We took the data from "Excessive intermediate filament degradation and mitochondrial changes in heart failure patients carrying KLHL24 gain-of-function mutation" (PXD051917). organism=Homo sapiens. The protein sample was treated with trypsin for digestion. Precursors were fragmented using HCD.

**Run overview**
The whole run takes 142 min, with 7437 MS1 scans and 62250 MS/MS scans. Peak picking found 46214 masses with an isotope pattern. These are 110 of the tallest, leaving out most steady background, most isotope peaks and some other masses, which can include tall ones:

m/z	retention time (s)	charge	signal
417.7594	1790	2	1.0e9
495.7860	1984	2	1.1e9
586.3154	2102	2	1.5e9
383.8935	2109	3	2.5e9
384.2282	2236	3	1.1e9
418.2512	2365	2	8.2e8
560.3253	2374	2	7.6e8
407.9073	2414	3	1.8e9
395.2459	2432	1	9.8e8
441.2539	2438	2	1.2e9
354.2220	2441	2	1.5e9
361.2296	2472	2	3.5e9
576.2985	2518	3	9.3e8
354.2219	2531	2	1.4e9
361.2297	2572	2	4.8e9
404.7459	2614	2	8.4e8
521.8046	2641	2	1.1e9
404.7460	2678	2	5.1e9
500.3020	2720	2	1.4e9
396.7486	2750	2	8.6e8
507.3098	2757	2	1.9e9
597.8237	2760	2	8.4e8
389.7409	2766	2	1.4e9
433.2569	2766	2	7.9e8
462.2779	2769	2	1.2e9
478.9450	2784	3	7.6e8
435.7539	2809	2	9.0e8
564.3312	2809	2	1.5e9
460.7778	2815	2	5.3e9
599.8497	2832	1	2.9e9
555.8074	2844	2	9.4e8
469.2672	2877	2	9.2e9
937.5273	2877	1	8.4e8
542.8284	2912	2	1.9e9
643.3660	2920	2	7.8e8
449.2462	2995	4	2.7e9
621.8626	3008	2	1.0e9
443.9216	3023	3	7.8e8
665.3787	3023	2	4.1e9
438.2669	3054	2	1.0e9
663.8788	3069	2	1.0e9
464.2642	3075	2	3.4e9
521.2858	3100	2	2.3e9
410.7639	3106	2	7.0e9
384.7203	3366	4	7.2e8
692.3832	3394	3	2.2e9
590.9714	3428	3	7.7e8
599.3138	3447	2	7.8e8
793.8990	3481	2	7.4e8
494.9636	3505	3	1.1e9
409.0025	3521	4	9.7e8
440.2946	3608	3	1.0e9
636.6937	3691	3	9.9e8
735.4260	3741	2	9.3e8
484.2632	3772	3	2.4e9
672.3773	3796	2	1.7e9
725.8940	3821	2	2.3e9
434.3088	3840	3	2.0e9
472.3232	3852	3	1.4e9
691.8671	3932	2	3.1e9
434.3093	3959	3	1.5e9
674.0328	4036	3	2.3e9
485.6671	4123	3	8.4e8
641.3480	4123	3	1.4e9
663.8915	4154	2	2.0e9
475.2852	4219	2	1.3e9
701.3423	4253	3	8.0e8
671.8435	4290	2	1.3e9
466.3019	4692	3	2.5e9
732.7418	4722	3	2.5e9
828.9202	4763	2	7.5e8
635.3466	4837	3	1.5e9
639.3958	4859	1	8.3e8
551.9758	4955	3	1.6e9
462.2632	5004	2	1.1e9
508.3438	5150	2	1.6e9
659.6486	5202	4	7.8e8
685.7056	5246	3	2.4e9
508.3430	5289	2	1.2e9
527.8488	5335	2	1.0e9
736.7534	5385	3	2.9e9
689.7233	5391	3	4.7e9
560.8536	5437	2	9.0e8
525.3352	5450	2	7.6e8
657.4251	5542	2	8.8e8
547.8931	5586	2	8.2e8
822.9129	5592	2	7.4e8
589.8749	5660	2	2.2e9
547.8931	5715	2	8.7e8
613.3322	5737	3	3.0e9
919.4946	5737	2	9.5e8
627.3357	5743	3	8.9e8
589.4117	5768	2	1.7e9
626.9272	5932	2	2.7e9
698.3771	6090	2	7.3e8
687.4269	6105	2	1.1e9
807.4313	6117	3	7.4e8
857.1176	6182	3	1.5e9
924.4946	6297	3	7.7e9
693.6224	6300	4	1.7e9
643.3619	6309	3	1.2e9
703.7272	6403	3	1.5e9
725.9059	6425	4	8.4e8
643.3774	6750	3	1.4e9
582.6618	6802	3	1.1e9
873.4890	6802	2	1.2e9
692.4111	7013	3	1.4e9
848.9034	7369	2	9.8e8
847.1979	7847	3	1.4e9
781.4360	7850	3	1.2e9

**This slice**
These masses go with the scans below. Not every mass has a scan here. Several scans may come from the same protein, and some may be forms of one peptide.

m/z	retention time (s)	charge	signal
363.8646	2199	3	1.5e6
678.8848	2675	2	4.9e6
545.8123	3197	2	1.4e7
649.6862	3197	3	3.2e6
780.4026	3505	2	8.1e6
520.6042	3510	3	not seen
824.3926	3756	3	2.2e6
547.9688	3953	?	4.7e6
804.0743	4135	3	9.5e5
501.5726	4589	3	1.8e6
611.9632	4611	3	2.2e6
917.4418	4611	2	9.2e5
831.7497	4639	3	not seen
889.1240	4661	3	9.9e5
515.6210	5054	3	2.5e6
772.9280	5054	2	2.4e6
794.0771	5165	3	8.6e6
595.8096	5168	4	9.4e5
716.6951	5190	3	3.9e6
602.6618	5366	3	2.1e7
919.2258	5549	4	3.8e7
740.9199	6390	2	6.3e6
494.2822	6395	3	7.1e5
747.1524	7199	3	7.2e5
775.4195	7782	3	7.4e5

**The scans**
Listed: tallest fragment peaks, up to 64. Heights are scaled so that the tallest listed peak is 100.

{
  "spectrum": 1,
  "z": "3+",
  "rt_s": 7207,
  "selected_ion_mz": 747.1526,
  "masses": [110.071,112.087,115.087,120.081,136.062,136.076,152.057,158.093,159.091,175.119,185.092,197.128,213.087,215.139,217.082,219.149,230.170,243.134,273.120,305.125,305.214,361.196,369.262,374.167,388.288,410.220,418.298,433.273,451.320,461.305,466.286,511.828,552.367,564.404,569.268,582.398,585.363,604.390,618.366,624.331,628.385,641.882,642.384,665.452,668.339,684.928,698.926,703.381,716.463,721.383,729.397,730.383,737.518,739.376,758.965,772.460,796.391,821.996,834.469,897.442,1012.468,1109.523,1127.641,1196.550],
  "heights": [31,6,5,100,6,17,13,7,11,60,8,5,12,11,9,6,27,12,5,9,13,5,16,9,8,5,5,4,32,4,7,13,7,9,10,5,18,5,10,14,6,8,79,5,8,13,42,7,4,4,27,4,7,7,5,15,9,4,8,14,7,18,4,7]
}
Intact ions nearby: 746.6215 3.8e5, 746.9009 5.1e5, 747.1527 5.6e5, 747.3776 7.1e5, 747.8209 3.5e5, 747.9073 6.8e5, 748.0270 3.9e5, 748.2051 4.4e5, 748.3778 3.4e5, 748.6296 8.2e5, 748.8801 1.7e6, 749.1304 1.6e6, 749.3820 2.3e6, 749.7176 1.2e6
Suggested sequence: no confident match

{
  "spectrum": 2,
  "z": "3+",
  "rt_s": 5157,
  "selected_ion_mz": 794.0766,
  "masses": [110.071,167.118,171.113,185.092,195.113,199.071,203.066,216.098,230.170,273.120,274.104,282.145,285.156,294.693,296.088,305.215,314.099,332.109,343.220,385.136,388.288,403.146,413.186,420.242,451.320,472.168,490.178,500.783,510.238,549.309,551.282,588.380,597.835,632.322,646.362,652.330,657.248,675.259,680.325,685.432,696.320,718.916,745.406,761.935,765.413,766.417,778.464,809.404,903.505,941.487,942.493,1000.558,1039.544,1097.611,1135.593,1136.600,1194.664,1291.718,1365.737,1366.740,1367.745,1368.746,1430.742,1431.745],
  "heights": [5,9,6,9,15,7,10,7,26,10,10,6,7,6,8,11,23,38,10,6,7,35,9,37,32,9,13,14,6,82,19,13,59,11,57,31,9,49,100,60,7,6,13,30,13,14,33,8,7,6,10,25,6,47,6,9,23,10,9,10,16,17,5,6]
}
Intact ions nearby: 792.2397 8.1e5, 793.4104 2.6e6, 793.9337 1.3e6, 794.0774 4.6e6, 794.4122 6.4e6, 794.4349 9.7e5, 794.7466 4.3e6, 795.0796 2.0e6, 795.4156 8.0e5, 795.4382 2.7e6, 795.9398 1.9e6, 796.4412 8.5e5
Suggested sequence: [+42.0106]-SSDASQGVITTPPPPSMPHK[+304.2071] (near certain)
Fragment ions: 549.309 y(7)^2, 685.432 y(3), 597.835 y(8)^2, 646.362 y(9)^2, 675.259 b(7), 1097.611 y(7), 332.109 b(3), 403.146 b(4), 451.320 y(1), 1000.558 y(6), 314.099 b(3)-H2O, 1194.664 y(8), 195.113 int. PP, 500.783 y(6)^2, 588.380 y(2), 490.178 b(5), 305.215 tag ion, 203.066 int. SD, 274.104 int. SDA, 343.220 y(3)^2, 1291.718 y(9), 273.120 int. SQG, 167.118 int. PP-CO, 472.168 b(5)-H2O, 657.248 b(7)-H2O, 413.186 int. PPSM, 185.092 int. PS, 285.156 int. QGV, 216.098 int. SQ, 903.505 y(5), 199.071 b(2)-H2O, 510.238 int. PPPSM, 282.145 int. PPS, 294.693 y(2)^2, 385.136 b(4)-H2O, 110.071 imm H

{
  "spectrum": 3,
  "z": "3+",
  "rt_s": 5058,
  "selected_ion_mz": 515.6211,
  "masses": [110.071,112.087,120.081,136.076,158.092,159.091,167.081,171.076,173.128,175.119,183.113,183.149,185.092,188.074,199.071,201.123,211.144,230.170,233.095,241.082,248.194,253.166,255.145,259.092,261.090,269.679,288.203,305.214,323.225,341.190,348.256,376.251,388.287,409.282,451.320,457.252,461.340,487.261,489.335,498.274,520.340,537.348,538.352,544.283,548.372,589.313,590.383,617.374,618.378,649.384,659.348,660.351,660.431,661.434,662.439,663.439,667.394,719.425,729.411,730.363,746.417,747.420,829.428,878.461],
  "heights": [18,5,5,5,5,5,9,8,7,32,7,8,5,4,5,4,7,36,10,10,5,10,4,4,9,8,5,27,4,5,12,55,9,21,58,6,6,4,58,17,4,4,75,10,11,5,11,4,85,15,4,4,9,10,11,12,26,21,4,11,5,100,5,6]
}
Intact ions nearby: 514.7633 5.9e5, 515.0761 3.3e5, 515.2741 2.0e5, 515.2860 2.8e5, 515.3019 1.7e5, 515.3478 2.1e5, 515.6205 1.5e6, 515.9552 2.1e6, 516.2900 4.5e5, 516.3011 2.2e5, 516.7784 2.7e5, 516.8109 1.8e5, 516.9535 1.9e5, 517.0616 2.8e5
Suggested sequence: [+304.2071]-ALEEMESK[+304.2071] (near certain)
Fragment ions: 747.420 b(4), 618.378 b(3), 538.352 y(2), 451.320 y(1), 489.335 b(2), 376.251 b(1), 305.214 tag ion, 667.394 y(3), 719.425 a(4), 649.384 y(3)-H2O, 348.256 a(1), 590.383 a(3), 233.095 int. EM-CO, 241.082 int. EE-H2O, 261.090 int. EM, 269.679 y(2)^2, 878.461 b(5), 461.340 a(2), 520.340 y(2)-H2O, 259.092 int. EE, 729.411 b(4)-H2O

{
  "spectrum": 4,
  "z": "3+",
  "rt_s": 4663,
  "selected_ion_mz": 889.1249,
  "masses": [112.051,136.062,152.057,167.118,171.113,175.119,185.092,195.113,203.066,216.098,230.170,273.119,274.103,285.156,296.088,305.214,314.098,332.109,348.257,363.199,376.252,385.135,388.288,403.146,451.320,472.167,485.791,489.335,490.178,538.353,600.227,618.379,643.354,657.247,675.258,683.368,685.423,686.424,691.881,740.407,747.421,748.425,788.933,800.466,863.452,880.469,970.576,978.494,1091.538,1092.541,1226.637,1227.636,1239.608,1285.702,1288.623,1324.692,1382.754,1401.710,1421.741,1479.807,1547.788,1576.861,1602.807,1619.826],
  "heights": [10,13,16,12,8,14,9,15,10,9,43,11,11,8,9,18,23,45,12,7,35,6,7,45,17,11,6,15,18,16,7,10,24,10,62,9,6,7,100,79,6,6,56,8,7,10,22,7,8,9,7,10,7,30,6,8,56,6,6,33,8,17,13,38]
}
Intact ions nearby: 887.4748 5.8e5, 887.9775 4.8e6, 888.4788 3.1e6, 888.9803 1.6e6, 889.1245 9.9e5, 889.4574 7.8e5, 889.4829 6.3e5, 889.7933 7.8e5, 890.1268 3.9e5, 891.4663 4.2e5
Relative to scan 2, the neutral mass is about 285.14 Da heavier. Shared peaks include scan 2's b(3), b(4), b(5) and b(7). Moved by the same mass, divided by the ion's charge: scan 2's y(3) to 970.576 (y(5) here), y(3)^2 to 485.791 (y(5)^2 here), y(6) to 1285.702 (y(8) here), y(6)^2 to 643.354 (y(8)^2 here), y(7) to 1382.754 (y(9) here).
Suggested sequence: [+42.0106]-SSDASQGVITTPPPPSMPHK[+304.2071]ER (very likely)
Fragment ions: 691.881 y(9)^2, 740.407 y(10)^2, 675.258 b(7), 1382.754 y(9), 788.933 y(11)^2, 332.109 b(3), 403.146 b(4), 1479.807 y(10), 1285.702 y(8), 643.354 y(8)^2, 314.098 b(3)-H2O, 970.576 y(5), 490.178 b(5), 305.214 tag ion, 1576.861 y(11), 195.113 int. PP, 175.119 y(1), 167.118 int. PP-CO, 274.103 int. SDA, 472.167 b(5)-H2O, 273.119 int. SQG, 657.247 b(7)-H2O, 203.066 int. SD, 185.092 int. PS, 683.368 y(9)-NH3^2, 216.098 int. SQ, 285.156 int. QGV, 600.227 b(6)-H2O, 385.135 b(4)-H2O, 485.791 y(5)^2

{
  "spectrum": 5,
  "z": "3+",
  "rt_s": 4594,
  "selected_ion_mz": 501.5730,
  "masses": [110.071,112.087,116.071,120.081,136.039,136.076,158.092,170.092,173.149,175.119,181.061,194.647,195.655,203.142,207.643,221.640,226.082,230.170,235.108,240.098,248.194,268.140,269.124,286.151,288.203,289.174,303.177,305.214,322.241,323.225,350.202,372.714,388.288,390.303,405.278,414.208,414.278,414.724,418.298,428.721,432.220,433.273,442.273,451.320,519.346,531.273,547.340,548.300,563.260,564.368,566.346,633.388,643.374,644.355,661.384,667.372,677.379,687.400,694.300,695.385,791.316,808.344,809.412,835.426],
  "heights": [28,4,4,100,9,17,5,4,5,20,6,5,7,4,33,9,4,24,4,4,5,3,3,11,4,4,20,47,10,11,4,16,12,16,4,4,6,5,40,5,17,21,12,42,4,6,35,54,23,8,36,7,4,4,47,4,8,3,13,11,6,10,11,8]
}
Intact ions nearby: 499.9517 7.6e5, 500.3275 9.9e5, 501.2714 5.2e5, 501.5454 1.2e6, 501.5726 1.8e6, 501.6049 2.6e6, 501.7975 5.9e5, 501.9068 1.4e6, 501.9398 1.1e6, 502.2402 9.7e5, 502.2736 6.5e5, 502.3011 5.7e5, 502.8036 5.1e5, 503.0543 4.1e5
Suggested sequence: [+304.2071]-QDFNMMEQR (near certain)
Fragment ions: 120.081 imm F, 548.300 b(2), 305.214 tag ion, 563.260 y(4), 433.273 b(1), 175.119 y(1), 303.177 y(2), 432.220 y(3), 694.300 y(5), 286.151 y(2)-NH3, 809.412 b(4), 808.344 y(6), 531.273 b(2)-NH3, 791.316 y(6)-NH3, 158.092 y(1)-NH3, 667.372 a(3), 405.278 a(1), 112.087 imm R-NH3, 414.208 y(3)-H2O

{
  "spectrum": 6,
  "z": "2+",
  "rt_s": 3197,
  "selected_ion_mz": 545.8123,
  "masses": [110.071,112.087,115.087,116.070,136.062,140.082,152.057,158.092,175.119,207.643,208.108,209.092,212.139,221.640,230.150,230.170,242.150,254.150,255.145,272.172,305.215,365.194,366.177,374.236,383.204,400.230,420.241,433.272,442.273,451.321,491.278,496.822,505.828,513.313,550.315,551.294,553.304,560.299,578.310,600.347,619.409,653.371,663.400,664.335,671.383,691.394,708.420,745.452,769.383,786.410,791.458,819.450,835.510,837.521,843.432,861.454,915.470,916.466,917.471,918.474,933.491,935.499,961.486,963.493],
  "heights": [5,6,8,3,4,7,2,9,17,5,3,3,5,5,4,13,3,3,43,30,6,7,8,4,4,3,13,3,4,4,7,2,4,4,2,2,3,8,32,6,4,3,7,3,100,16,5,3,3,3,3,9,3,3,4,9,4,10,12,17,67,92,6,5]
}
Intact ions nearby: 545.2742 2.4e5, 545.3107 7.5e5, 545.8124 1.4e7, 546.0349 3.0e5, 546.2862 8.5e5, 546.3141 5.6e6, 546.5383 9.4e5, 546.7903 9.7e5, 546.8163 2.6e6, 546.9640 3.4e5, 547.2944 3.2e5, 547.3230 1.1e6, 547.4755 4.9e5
Suggested sequence: [+304.2071]-DASLQPR (near certain)
Fragment ions: 671.383 y(6), 255.145 y(2)-NH3, 578.310 b(3), 272.172 y(2), 175.119 y(1), 691.394 b(4), 420.241 b(1), 819.450 b(5), 158.092 y(1)-NH3, 560.299 b(3)-H2O, 663.400 a(4), 491.278 b(2), 600.347 y(5), 112.087 imm R-NH3, 305.215 tag ion, 383.204 y(3)-NH3, 513.313 y(4), 242.150 int. LQ, 400.230 y(3), 653.371 y(6)-H2O, 791.458 a(5), 550.315 a(3)

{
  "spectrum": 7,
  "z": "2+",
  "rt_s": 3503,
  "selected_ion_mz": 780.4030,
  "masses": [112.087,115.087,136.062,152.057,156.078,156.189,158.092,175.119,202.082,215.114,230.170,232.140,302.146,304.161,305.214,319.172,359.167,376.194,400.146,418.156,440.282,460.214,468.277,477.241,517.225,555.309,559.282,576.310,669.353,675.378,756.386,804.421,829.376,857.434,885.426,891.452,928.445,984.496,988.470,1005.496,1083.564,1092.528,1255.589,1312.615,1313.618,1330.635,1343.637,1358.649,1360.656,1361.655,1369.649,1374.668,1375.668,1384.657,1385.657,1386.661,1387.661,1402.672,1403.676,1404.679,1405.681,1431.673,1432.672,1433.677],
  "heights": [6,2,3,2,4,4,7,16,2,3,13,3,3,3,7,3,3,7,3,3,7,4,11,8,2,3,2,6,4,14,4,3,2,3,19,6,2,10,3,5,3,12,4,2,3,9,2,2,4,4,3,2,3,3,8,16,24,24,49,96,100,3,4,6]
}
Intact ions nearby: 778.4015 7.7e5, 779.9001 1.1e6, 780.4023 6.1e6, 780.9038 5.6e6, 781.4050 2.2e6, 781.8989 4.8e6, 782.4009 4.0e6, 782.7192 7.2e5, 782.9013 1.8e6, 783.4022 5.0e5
Suggested sequence: [+304.2071]-YSNSEVVTGSGR (near certain)
Fragment ions: 885.426 b(5), 175.119 y(1), 675.378 y(7), 1092.528 y(11), 468.277 b(1), 984.496 b(6), 477.241 y(5), 376.194 y(4), 440.282 a(1), 305.214 tag ion, 158.092 y(1)-NH3, 112.087 imm R-NH3, 891.452 y(9), 576.310 y(6), 1005.496 y(10), 756.386 b(4), 669.353 b(3), 460.214 y(5)-NH3, 302.146 y(3)-NH3, 215.114 y(2)-NH3, 1083.564 b(7), 232.140 y(2), 988.470 y(10)-NH3, 359.167 y(4)-NH3, 418.156 int. SNSE, 555.309 b(2), 857.434 a(5), 319.172 y(3), 804.421 y(8), 559.282 y(6)-NH3, 202.082 int. GSG

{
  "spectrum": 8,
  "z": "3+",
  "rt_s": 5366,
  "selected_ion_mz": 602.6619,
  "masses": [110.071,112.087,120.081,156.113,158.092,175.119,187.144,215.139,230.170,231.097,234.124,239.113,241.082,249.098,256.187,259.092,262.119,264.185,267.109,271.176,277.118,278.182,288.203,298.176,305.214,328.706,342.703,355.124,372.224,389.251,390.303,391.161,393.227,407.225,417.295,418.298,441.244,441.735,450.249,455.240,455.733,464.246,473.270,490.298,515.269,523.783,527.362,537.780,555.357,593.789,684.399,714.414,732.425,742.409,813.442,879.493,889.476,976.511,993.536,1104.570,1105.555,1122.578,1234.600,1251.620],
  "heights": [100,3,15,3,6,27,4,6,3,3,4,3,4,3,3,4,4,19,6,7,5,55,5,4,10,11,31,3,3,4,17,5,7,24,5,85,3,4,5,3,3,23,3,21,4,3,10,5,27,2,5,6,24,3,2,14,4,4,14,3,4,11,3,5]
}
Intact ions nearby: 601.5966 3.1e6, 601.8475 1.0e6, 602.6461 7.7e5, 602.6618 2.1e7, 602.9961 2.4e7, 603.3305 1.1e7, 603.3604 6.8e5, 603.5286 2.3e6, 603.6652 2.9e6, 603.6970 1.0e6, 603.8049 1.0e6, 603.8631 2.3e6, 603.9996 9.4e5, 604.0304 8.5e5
Suggested sequence: [+304.2071]-LHEENFEITTLR (near certain)
Fragment ions: 110.071 imm H, 418.298 b(1), 278.182 b(2)^2, 342.703 b(3)^2, 175.119 y(1), 555.357 b(2), 407.225 b(4)^2, 732.425 y(6), 464.246 b(5)^2, 490.298 y(4), 390.303 a(1), 120.081 imm F, 993.536 y(8), 879.493 y(7), 1122.578 y(9), 305.214 tag ion, 527.362 a(2), 271.176 y(2)-NH3, 267.109 int. HE, 215.139 int. IT, 714.414 y(6)-H2O, 158.092 y(1)-NH3, 1251.620 y(10), 684.399 b(3), 537.780 b(6)^2, 391.161 int. ENF, 277.118 int. FE, 288.203 y(2), 389.251 y(3), 241.082 int. EE-H2O, 976.511 y(8)-NH3, 262.119 int. NF, 1105.555 y(9)-NH3, 259.092 int. EE, 187.144 int. IT-CO, 234.124 int. NF-CO, 455.733 b(5)-NH3^2, 112.087 imm R-NH3, 1104.570 y(9)-H2O, 1234.600 y(10)-NH3, 473.270 y(4)-NH3, 231.097 int. EE-CO, 455.240 b(5)-H2O^2, 249.098 int. HE-H2O, 372.224 y(3)-NH3, 239.113 int. HE-CO, 813.442 b(4), 593.789 b(7)-NH3^2

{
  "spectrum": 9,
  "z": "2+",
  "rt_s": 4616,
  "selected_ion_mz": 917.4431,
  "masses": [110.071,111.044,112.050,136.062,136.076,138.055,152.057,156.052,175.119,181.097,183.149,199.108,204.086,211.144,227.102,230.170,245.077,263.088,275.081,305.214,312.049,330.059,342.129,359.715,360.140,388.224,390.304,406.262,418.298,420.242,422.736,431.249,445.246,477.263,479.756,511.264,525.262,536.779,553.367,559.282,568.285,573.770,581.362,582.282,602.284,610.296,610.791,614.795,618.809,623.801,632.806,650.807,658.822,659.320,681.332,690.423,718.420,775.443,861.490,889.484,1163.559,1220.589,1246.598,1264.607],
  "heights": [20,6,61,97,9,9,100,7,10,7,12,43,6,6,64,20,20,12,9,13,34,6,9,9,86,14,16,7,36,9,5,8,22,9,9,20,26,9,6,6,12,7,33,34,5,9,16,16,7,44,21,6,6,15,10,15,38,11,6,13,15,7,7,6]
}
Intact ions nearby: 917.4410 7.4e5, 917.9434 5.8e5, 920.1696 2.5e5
Suggested sequence: [+304.2071]-IYHGNC[+57.0215]NTPIPED (near certain)
Fragment ions: 360.140 y(3), 227.102 int. PE, 623.801 b(8)-H2O^2, 199.108 int. TP, 718.420 b(3), 418.298 b(1), 582.282 b(7)^2, 581.362 b(2), 525.262 b(6)^2, 632.806 b(8)^2, 245.077 y(2)-H2O, 110.071 imm H, 390.304 a(1), 1163.559 b(7), 690.423 a(3), 305.214 tag ion, 889.484 b(5), 263.088 y(2), 183.149 int. PI-CO, 775.443 b(4), 681.332 b(9)^2, 136.076 imm Y, 275.081 int. NC[+57.0215], 342.129 y(3)-H2O, 573.770 b(7)-NH3^2, 181.097 int. TP-H2O, 1246.598 b(8)-H2O, 553.367 a(2), 861.490 a(5), 1264.607 b(8), 211.144 int. PI

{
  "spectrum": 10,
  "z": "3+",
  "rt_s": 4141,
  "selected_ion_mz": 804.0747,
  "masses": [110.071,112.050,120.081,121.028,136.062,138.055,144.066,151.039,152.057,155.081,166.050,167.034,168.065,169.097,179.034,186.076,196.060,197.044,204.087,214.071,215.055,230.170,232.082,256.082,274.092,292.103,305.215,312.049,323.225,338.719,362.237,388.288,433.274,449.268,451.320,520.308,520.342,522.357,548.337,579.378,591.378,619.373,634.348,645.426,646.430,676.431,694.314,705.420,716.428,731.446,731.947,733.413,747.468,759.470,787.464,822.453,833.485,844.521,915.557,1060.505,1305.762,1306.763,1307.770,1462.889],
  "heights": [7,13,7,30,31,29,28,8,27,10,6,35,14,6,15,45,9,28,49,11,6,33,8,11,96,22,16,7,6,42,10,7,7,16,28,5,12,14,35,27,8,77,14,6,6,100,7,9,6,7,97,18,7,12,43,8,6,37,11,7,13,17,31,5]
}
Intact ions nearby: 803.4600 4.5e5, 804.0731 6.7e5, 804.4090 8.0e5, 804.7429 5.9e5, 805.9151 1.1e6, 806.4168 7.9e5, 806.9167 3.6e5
Suggested sequence: [+304.2071]-GS[+947.3230]VAPAPGAK[+304.2071] (very likely)
Fragment ions: 676.431 y(4), 731.947 Y0^2, 274.092 NeuAc-H2O, 619.373 b(4), 204.087 HexNAc, 186.076 HexNAc-H2O, 787.464 b(6), 338.719 y(4)^2, 844.521 y(6), 548.337 b(3), 138.055 HexNAc fragment, 451.320 y(1), 144.066 HexNAc fragment, 579.378 y(3), 292.103 NeuAc, 305.215 tag ion, 449.268 b(2), 168.065 HexNAc-2H2O, 522.357 y(2), 759.470 a(6), 520.342 a(3), 915.557 y(7), 155.081 int. PG, 362.237 b(1), 591.378 a(4), 747.468 y(5), 833.485 Y1^2, 716.428 b(5), 169.097 int. AP, 1462.889 Y0

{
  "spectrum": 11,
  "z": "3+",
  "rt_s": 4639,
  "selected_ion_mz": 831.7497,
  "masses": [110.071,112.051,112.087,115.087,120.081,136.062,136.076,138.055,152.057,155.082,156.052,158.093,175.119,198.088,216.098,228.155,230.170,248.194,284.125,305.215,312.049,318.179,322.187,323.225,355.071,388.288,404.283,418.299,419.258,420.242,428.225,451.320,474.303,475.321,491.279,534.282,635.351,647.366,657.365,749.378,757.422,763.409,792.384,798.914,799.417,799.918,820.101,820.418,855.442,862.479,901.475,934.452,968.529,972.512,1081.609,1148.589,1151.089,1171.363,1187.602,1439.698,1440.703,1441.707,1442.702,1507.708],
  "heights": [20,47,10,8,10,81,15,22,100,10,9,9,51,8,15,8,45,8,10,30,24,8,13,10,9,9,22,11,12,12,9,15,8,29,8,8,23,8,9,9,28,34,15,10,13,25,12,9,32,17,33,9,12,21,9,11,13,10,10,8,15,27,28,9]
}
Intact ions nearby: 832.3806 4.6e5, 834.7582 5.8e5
Suggested sequence: [+304.2071]-VAC[+57.0215]QVNDNTNTAGSPGEVLSR (near certain)
Fragment ions: 175.119 y(1), 763.409 b(4), 901.475 y(9), 305.215 tag ion, 475.321 b(2), 757.422 y(7), 635.351 b(3), 404.283 b(1), 972.512 y(10), 862.479 b(5), 216.098 int. AGS, 112.087 imm R-NH3, 284.125 int. PGE, 1187.602 y(12), 158.093 y(1)-NH3, 474.303 y(4), 198.088 int. AGS-H2O

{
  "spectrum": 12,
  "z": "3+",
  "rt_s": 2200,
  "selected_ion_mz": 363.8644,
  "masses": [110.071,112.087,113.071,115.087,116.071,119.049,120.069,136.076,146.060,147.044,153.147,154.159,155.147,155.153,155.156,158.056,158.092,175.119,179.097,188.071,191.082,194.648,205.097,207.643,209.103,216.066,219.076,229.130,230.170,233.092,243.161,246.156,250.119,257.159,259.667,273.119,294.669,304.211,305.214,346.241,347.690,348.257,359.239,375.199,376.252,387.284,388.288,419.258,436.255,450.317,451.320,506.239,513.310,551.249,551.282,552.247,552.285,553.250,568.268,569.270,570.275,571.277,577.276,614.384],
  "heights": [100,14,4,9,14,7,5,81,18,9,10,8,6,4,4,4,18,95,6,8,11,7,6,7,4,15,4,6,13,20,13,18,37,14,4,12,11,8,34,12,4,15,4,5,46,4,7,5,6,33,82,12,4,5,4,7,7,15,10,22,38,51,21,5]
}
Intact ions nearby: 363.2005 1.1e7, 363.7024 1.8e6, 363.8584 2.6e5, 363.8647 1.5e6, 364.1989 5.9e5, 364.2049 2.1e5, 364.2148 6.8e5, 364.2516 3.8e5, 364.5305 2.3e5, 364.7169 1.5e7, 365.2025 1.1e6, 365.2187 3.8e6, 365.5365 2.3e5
Suggested sequence: [+304.2071]-AHAMEAR (very likely)
Fragment ions: 110.071 imm H, 175.119 y(1), 376.252 b(1), 305.214 tag ion, 577.276 y(5), 246.156 y(2), 158.092 y(1)-NH3, 348.257 a(1), 257.159 b(2)^2, 112.087 imm R-NH3, 506.239 y(4), 229.130 y(2)-NH3, 179.097 y(3)-H2O^2, 375.199 y(3), 513.310 b(2)

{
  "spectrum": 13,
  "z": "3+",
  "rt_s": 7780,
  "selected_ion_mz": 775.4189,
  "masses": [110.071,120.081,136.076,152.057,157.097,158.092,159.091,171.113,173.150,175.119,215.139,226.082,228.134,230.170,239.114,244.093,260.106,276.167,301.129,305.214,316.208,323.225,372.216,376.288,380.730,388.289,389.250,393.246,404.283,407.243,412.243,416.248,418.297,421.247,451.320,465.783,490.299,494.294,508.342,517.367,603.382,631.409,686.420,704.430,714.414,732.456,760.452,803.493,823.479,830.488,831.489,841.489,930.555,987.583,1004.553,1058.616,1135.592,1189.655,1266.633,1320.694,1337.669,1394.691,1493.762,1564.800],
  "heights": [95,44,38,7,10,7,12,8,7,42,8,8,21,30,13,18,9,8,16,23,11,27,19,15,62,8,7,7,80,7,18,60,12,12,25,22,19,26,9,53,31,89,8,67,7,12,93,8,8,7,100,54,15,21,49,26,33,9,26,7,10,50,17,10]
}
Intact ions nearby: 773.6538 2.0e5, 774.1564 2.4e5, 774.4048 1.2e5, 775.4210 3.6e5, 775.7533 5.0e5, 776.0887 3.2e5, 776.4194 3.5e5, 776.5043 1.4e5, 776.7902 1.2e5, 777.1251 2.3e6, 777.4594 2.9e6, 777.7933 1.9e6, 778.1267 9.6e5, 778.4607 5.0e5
Suggested sequence: [+304.2071]-VLNEAVGAMMYHTITLTR (near certain)
Fragment ions: 831.489 b(5), 110.071 imm H, 760.452 b(4), 631.409 b(3), 404.283 b(1), 704.430 y(6), 841.489 y(7), 517.367 b(2), 1394.691 y(12), 1004.553 y(8), 175.119 y(1), 136.076 imm Y, 1135.592 y(9), 603.382 y(5), 1058.616 b(8), 1266.633 y(10), 305.214 tag ion, 987.583 b(7), 228.134 int. LN, 490.299 y(4), 244.093 int. NE, 412.243 y(7)-H2O^2, 1493.762 y(13), 301.129 int. YH, 930.555 b(6), 376.288 a(1), 239.114 int. HT, 421.247 y(7)^2, 732.456 a(4), 157.097 int. VG, 1337.669 y(11), 1564.800 y(14), 1189.655 b(9), 260.106 int. GAM, 823.479 y(7)-H2O, 226.082 int. NE-H2O, 215.139 int. TI, 276.167 y(2), 171.113 int. AV, 686.420 y(6)-H2O, 803.493 a(5), 1320.694 b(10), 389.250 y(3), 158.092 y(1)-NH3

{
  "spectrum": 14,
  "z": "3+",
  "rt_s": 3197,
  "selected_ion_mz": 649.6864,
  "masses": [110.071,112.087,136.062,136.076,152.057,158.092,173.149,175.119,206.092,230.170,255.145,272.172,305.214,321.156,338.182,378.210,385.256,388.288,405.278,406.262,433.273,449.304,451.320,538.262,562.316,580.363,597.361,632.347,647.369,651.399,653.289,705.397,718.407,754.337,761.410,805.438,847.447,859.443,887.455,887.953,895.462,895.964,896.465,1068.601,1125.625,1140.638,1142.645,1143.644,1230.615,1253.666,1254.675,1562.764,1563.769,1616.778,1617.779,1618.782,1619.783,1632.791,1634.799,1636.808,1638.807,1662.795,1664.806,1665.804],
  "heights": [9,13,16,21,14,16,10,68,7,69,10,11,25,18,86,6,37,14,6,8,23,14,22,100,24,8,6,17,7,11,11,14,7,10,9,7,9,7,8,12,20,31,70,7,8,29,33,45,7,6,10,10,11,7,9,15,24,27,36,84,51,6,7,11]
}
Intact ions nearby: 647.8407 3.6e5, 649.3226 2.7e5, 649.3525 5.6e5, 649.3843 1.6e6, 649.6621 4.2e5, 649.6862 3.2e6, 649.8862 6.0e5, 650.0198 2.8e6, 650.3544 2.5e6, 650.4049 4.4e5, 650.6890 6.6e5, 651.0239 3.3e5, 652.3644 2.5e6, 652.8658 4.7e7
Suggested sequence: [+304.2071]-QEAQK[+304.2071]TDAEYR (near certain)
Fragment ions: 538.262 y(4), 338.182 y(2), 175.119 y(1), 305.214 tag ion, 562.316 b(2), 433.273 b(1), 136.076 imm Y, 321.156 y(2)-NH3, 158.092 y(1)-NH3, 705.397 b(7)^2, 112.087 imm R-NH3, 653.289 y(5), 754.337 y(6), 761.410 b(4), 805.438 b(9)^2, 597.361 b(5)^2, 405.278 a(1)

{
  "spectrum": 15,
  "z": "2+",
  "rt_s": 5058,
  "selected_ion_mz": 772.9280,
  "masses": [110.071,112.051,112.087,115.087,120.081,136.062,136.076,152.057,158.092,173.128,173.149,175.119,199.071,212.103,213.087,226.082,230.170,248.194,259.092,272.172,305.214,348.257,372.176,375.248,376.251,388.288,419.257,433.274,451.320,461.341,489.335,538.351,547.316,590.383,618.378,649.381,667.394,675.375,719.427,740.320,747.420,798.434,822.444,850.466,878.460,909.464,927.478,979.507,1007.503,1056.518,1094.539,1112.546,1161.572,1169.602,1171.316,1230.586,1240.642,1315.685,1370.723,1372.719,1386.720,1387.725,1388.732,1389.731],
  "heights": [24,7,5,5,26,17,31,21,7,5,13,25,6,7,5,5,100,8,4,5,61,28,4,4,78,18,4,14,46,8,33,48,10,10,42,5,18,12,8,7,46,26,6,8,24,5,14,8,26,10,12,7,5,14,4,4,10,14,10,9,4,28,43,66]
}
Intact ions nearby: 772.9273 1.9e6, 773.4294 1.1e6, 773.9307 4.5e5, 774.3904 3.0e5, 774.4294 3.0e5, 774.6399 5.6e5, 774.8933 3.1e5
The same neutral mass as scan 3, in a different charge state and at about the same time. Recurring here: scan 3's b(1), b(2), b(3), b(4), b(5), y(1), y(2) and y(3).
Suggested sequence: [+304.2071]-ALEEMESK[+304.2071] (near certain)
Fragment ions: 376.251 b(1), 305.214 tag ion, 538.351 y(2), 451.320 y(1), 747.420 b(4), 618.378 b(3), 489.335 b(2), 348.257 a(1), 1007.503 b(6), 798.434 y(4), 878.460 b(5), 667.394 y(3), 927.478 y(5), 1169.602 y(7), 1094.539 b(7), 590.383 a(3), 1056.518 y(6), 461.341 a(2), 979.507 a(6), 719.427 a(4), 850.466 a(5), 909.464 y(5)-H2O, 649.381 y(3)-H2O, 259.092 int. EE, 372.176 int. LEE

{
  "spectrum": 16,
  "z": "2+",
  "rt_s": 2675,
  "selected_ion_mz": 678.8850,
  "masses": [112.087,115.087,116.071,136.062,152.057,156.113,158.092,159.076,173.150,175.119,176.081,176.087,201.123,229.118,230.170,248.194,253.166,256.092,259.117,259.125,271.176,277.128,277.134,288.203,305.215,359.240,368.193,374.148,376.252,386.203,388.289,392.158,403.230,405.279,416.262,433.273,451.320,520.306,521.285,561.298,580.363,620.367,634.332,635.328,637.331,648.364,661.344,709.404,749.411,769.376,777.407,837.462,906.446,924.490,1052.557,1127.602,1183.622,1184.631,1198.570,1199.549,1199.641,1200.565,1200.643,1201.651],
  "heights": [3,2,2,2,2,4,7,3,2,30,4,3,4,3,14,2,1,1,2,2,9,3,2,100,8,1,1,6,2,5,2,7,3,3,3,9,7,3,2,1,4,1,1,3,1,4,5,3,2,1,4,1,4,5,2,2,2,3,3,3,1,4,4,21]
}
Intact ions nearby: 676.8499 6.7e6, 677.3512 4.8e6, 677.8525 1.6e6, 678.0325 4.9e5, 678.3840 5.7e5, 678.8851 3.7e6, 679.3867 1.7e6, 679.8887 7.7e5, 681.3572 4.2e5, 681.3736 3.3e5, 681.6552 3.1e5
Suggested sequence: [+304.2071]-SQGAEEK[+304.2071] (long shot) / [+304.2071]-QSGAEEK[+304.2071] (long shot)
The peaks leave doubt about the order of one residue pair.
Fragment ions (best match): 305.215 tag ion, 451.320 y(1), 777.407 b(5), 580.363 y(2), 906.446 b(6), 648.364 b(4), 520.306 b(2), 709.404 y(3), 749.411 a(5), 837.462 y(5), 620.367 a(4)

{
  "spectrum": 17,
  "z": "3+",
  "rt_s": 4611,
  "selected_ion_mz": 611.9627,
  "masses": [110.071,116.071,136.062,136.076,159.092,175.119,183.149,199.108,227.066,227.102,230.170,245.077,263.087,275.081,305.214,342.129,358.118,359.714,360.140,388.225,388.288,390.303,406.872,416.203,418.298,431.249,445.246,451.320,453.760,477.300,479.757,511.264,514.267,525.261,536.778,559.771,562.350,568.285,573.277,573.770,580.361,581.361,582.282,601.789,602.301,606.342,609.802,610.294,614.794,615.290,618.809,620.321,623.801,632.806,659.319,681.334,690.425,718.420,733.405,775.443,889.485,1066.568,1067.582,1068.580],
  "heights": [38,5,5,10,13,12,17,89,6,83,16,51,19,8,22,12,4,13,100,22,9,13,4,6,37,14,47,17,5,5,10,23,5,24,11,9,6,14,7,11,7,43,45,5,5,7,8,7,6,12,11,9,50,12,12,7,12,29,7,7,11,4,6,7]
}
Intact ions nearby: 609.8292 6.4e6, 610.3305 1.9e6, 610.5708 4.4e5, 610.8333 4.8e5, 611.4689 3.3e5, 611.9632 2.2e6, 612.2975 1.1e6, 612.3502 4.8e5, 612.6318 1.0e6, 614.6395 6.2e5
The same neutral mass as scan 9, at another charge and at about the same time. Shared peaks include scan 9's b(4), b(5), b(6)^2, b(7)^2, b(8)^2, b(9)^2, y(2) and y(3).
Suggested sequence: [+304.2071]-IYHGNC[+57.0215]NTPIPED (near certain)
Fragment ions: 360.140 y(3), 199.108 int. TP, 227.102 int. PE, 245.077 y(2)-H2O, 623.801 b(8)-H2O^2, 445.246 b(5)^2, 582.282 b(7)^2, 581.361 b(2), 110.071 imm H, 418.298 b(1), 718.420 b(3), 525.261 b(6)^2, 305.214 tag ion, 388.225 b(4)^2, 263.087 y(2), 359.714 b(3)^2, 390.303 a(1), 690.425 a(3), 632.806 b(8)^2, 342.129 y(3)-H2O, 573.770 b(7)-NH3^2, 889.485 b(5), 136.076 imm Y, 275.081 int. NC[+57.0215], 775.443 b(4), 573.277 b(7)-H2O^2, 681.334 b(9)^2

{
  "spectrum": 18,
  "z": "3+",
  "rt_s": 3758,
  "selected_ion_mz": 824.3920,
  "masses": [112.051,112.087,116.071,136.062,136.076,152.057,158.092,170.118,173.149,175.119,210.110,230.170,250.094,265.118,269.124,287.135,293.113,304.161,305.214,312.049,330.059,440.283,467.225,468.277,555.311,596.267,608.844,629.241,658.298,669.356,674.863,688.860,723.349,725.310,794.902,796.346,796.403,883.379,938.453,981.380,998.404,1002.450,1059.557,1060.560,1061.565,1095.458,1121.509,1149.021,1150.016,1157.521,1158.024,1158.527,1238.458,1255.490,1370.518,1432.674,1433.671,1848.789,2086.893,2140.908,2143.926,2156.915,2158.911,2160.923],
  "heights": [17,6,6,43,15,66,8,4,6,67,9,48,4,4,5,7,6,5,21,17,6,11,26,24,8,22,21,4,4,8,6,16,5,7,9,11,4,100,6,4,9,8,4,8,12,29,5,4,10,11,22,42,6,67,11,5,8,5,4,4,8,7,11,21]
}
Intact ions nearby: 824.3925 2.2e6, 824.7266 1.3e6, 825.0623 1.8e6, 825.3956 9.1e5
Suggested sequence: [+304.2071]-YSNK[+304.2071]DC[+57.0215]PDSAEEYER (near certain)
Fragment ions: 883.379 y(7), 1255.490 y(10), 175.119 y(1), 1095.458 y(9), 467.225 y(3), 468.277 b(1), 596.267 y(4), 608.844 b(5)^2, 305.214 tag ion, 688.860 b(6)^2, 136.076 imm Y, 1370.518 y(11), 440.283 a(1), 796.346 y(6), 998.404 y(8), 794.902 b(8)^2, 555.311 b(2), 1002.450 y(14)^2, 669.356 b(3), 158.092 y(1)-NH3, 287.135 y(2)-NH3, 725.310 y(5), 112.087 imm R-NH3, 1238.458 y(10)-NH3, 938.453 b(11)^2, 293.113 int. EY, 304.161 y(2), 981.380 y(8)-NH3, 265.118 int. EY-CO, 629.241 int. PDSAEE, 1149.021 b(14)^2

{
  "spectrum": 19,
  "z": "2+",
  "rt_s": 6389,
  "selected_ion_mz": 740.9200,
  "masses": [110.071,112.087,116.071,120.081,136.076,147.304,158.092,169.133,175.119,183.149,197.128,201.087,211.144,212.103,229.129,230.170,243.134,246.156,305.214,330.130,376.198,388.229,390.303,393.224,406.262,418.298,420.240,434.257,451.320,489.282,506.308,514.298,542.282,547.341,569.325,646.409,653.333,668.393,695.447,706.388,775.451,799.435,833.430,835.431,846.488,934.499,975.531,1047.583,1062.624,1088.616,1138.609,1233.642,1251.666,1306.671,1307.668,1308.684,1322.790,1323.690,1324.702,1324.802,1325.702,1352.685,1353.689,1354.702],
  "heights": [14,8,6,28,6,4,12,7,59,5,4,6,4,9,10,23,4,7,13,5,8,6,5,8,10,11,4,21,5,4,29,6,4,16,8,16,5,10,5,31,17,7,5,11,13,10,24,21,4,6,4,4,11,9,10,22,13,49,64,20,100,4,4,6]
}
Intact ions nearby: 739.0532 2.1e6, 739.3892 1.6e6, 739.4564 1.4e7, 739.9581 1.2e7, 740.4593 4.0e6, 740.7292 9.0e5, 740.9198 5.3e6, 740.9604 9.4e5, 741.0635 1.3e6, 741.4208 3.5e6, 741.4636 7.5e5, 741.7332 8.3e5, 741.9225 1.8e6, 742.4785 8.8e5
Suggested sequence: [+304.2071]-ELVEAELFAR (near certain)
Fragment ions: 175.119 y(1), 706.388 y(6), 506.308 y(4), 120.081 imm F, 975.531 b(6), 1047.583 y(9), 434.257 b(1), 775.451 b(4), 646.409 b(3), 547.341 b(2), 305.214 tag ion, 846.488 b(5), 158.092 y(1)-NH3, 835.431 y(7), 406.262 a(1), 934.499 y(8), 229.129 y(2)-NH3, 376.198 y(3)-NH3, 112.087 imm R-NH3, 393.224 y(3), 246.156 y(2), 201.087 int. EA, 1088.616 b(7), 330.130 int. EAE, 243.134 int. EL, 489.282 y(4)-NH3
Apparently also in the isolation window: [+304.2071]-TYVMPNAPVDEAIPLER [z=3] - 514.298 y(4), 569.325 b(2), 668.393 b(3), 799.435 b(4), 1138.609 y(10), 1323.690 y(12)

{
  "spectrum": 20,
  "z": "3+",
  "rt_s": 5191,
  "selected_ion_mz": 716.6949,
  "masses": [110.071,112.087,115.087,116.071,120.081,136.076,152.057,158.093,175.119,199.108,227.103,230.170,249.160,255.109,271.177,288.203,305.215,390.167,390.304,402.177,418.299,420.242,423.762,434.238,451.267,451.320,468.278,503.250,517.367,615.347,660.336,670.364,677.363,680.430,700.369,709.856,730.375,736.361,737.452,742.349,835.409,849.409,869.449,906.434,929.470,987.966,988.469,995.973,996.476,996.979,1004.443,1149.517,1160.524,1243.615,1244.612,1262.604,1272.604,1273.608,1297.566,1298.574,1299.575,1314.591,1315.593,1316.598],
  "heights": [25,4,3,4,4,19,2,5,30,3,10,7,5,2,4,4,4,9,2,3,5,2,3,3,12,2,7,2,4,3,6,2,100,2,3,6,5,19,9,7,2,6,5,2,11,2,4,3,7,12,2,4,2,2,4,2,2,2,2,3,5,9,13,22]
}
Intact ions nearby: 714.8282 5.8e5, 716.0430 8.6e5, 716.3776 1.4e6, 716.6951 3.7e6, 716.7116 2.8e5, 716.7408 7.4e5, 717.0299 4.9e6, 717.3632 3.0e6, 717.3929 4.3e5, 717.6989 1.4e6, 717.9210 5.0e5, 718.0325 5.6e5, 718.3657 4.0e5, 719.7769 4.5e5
Suggested sequence: [+304.2071]-YFDRINENDPEYIR (near certain)
Fragment ions: 677.363 y(5), 175.119 y(1), 136.076 imm Y, 736.361 b(9)^2, 451.267 y(3), 227.103 int. PE, 390.167 int. PEY, 468.278 b(1), 660.336 y(5)-NH3, 849.409 b(11)^2, 709.856 y(11)^2, 730.375 b(3), 158.093 y(1)-NH3, 869.449 b(4)-NH3, 271.177 y(2)-NH3, 1149.517 y(9), 305.215 tag ion, 288.203 y(2), 120.081 imm F, 112.087 imm R-NH3, 434.238 y(3)-NH3, 615.347 b(2), 199.108 int. PE-CO, 1262.604 y(10), 906.434 y(7), 503.250 int. PEYI
Apparently also in the isolation window: [+304.2071]-IVYGHLDDPASQEIER [z=3] - 517.367 b(2), 680.430 b(3), 737.452 b(4), 929.470 y(8), 1272.604 y(11)

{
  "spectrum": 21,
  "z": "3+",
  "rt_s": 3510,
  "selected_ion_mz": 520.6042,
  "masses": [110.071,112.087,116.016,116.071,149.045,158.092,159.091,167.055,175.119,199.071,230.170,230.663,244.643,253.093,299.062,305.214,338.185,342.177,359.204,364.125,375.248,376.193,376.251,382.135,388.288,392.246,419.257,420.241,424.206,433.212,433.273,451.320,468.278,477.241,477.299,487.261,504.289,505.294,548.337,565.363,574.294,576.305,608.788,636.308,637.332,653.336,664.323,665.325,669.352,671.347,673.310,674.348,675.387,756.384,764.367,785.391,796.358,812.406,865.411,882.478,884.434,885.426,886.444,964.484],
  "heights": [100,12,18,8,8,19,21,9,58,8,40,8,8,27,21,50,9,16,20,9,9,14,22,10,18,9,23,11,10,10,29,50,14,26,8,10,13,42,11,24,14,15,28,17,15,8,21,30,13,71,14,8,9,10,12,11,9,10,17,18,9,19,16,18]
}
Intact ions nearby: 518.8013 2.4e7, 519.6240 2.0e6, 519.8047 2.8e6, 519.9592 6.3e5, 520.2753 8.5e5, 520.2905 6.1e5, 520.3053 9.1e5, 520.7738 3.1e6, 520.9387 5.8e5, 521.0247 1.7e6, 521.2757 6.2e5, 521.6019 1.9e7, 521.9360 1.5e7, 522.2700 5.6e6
The same neutral mass as scan 7, at another charge and at about the same time. Recurring here: that scan's b(1), b(3), b(4), b(5), y(1), y(4), y(5) and y(6).
Suggested sequence: [+304.2071]-YSNSEVVTGSGR (near certain)
Fragment ions: 175.119 y(1), 305.214 tag ion, 477.241 y(5), 158.092 y(1)-NH3, 885.426 b(5), 576.305 y(6), 468.278 b(1), 376.193 y(4), 669.352 b(3), 112.087 imm R-NH3, 756.384 b(4)

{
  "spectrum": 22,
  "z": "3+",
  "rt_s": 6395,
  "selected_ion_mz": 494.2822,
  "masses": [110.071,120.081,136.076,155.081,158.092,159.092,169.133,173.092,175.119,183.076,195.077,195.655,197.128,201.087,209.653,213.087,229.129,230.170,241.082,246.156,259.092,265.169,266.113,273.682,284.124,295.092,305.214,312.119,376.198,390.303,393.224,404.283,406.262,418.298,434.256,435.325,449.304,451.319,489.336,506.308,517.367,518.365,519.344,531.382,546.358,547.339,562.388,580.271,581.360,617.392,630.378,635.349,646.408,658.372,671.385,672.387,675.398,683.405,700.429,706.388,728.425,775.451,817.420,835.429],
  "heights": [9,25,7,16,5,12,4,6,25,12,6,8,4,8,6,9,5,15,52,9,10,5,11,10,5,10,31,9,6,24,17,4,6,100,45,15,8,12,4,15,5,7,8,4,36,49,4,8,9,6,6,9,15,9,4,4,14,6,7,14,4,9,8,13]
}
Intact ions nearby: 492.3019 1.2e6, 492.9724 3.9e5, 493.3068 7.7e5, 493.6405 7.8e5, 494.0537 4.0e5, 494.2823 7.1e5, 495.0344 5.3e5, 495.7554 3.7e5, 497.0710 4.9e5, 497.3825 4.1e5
The same neutral mass as scan 19, at another charge and at about the same time. The peaks in common include scan 19's b(3), b(4), y(1), y(2), y(3), y(4), y(6) and y(7).
Suggested sequence: [+304.2071]-ELVEAELFAR (near certain)
Fragment ions: 547.339 b(2), 434.256 b(1), 305.214 tag ion, 120.081 imm F, 175.119 y(1), 393.224 y(3), 506.308 y(4), 646.408 b(3), 706.388 y(6), 835.429 y(7), 635.349 y(5), 775.451 b(4), 246.156 y(2), 519.344 a(2), 817.420 y(7)-H2O, 406.262 a(1), 376.198 y(3)-NH3, 229.129 y(2)-NH3, 158.092 y(1)-NH3

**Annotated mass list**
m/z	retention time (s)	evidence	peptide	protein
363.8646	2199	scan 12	[+304.2071]-AHAMEAR	TRRAP
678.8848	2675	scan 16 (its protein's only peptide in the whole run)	[+304.2071]-SQGAEEK[+304.2071] (only a guess)	TRH, if the peptide is right (rests on one peptide)
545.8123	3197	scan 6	[+304.2071]-DASLQPR	RNF114
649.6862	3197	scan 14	[+304.2071]-QEAQK[+304.2071]TDAEYR	CYFIP1
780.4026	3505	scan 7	[+304.2071]-YSNSEVVTGSGR	CYFIP1
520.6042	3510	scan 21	[+304.2071]-YSNSEVVTGSGR	CYFIP1
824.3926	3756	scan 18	[+304.2071]-YSNK[+304.2071]DC[+57.0215]PDSAEEYER	CYFIP1
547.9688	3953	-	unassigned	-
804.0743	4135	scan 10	[+304.2071]-GS[+947.3230]VAPAPGAK[+304.2071]	XXYLT1
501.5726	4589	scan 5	[+304.2071]-QDFNMMEQR	ADD3
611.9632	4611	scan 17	[+304.2071]-IYHGNC[+57.0215]NTPIPED	XXYLT1
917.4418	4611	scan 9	[+304.2071]-IYHGNC[+57.0215]NTPIPED	XXYLT1
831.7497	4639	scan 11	[+304.2071]-VAC[+57.0215]QVNDNTNTAGSPGEVLSR	TRRAP
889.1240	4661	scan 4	[+42.0106]-SSDASQGVITTPPPPSMPHK[+304.2071]ER	ADD3
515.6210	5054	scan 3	[+304.2071]-ALEEMESK[+304.2071]	RNF14
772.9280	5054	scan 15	[+304.2071]-ALEEMESK[+304.2071]	RNF14
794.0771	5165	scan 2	[+42.0106]-SSDASQGVITTPPPPSMPHK[+304.2071]	ADD3
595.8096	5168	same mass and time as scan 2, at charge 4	[+42.0106]-SSDASQGVITTPPPPSMPHK[+304.2071]	ADD3
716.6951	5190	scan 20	[+304.2071]-YFDRINENDPEYIR	ADD3
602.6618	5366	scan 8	[+304.2071]-LHEENFEITTLR	TRNT1
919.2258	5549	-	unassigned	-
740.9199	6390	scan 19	[+304.2071]-ELVEAELFAR	RNF14
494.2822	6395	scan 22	[+304.2071]-ELVEAELFAR	RNF14
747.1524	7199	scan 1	unassigned	-
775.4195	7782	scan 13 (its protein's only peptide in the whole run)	[+304.2071]-VLNEAVGAMMYHTITLTR	CTBP2 (rests on one peptide)

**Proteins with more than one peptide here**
- Scans 2, 4, 5 and 20: 4 peptides of Gamma-adducin (ADD3, Q9UEY8). These scans cover residues 2-37 and 47-55 of its 706 residues.
- Scans 3, 15, 19 and 22: 2 peptides of E3 ubiquitin-protein ligase RNF14 (RNF14, Q9UBS8). These scans cover residues 281-290 and 387-394 of its 474 residues.
- Scans 7, 14, 18 and 21: 3 peptides of Cytoplasmic FMR1-interacting protein 1 (CYFIP1, Q7L576). These scans cover residues 366-388 and 423-437 of its 1253 residues.
- Scans 9, 10 and 17: 2 peptides of Xyloside xylosyltransferase 1 (XXYLT1, Q8NBI6). These scans cover residues 76-85 and 381-393 of its 393 residues.
- Scans 11 and 12: 2 peptides of Transformation/transcription domain-associated protein (TRRAP, Q9Y4A5). These scans cover residues 1911-1917 and 2104-2124 of its 3859 residues.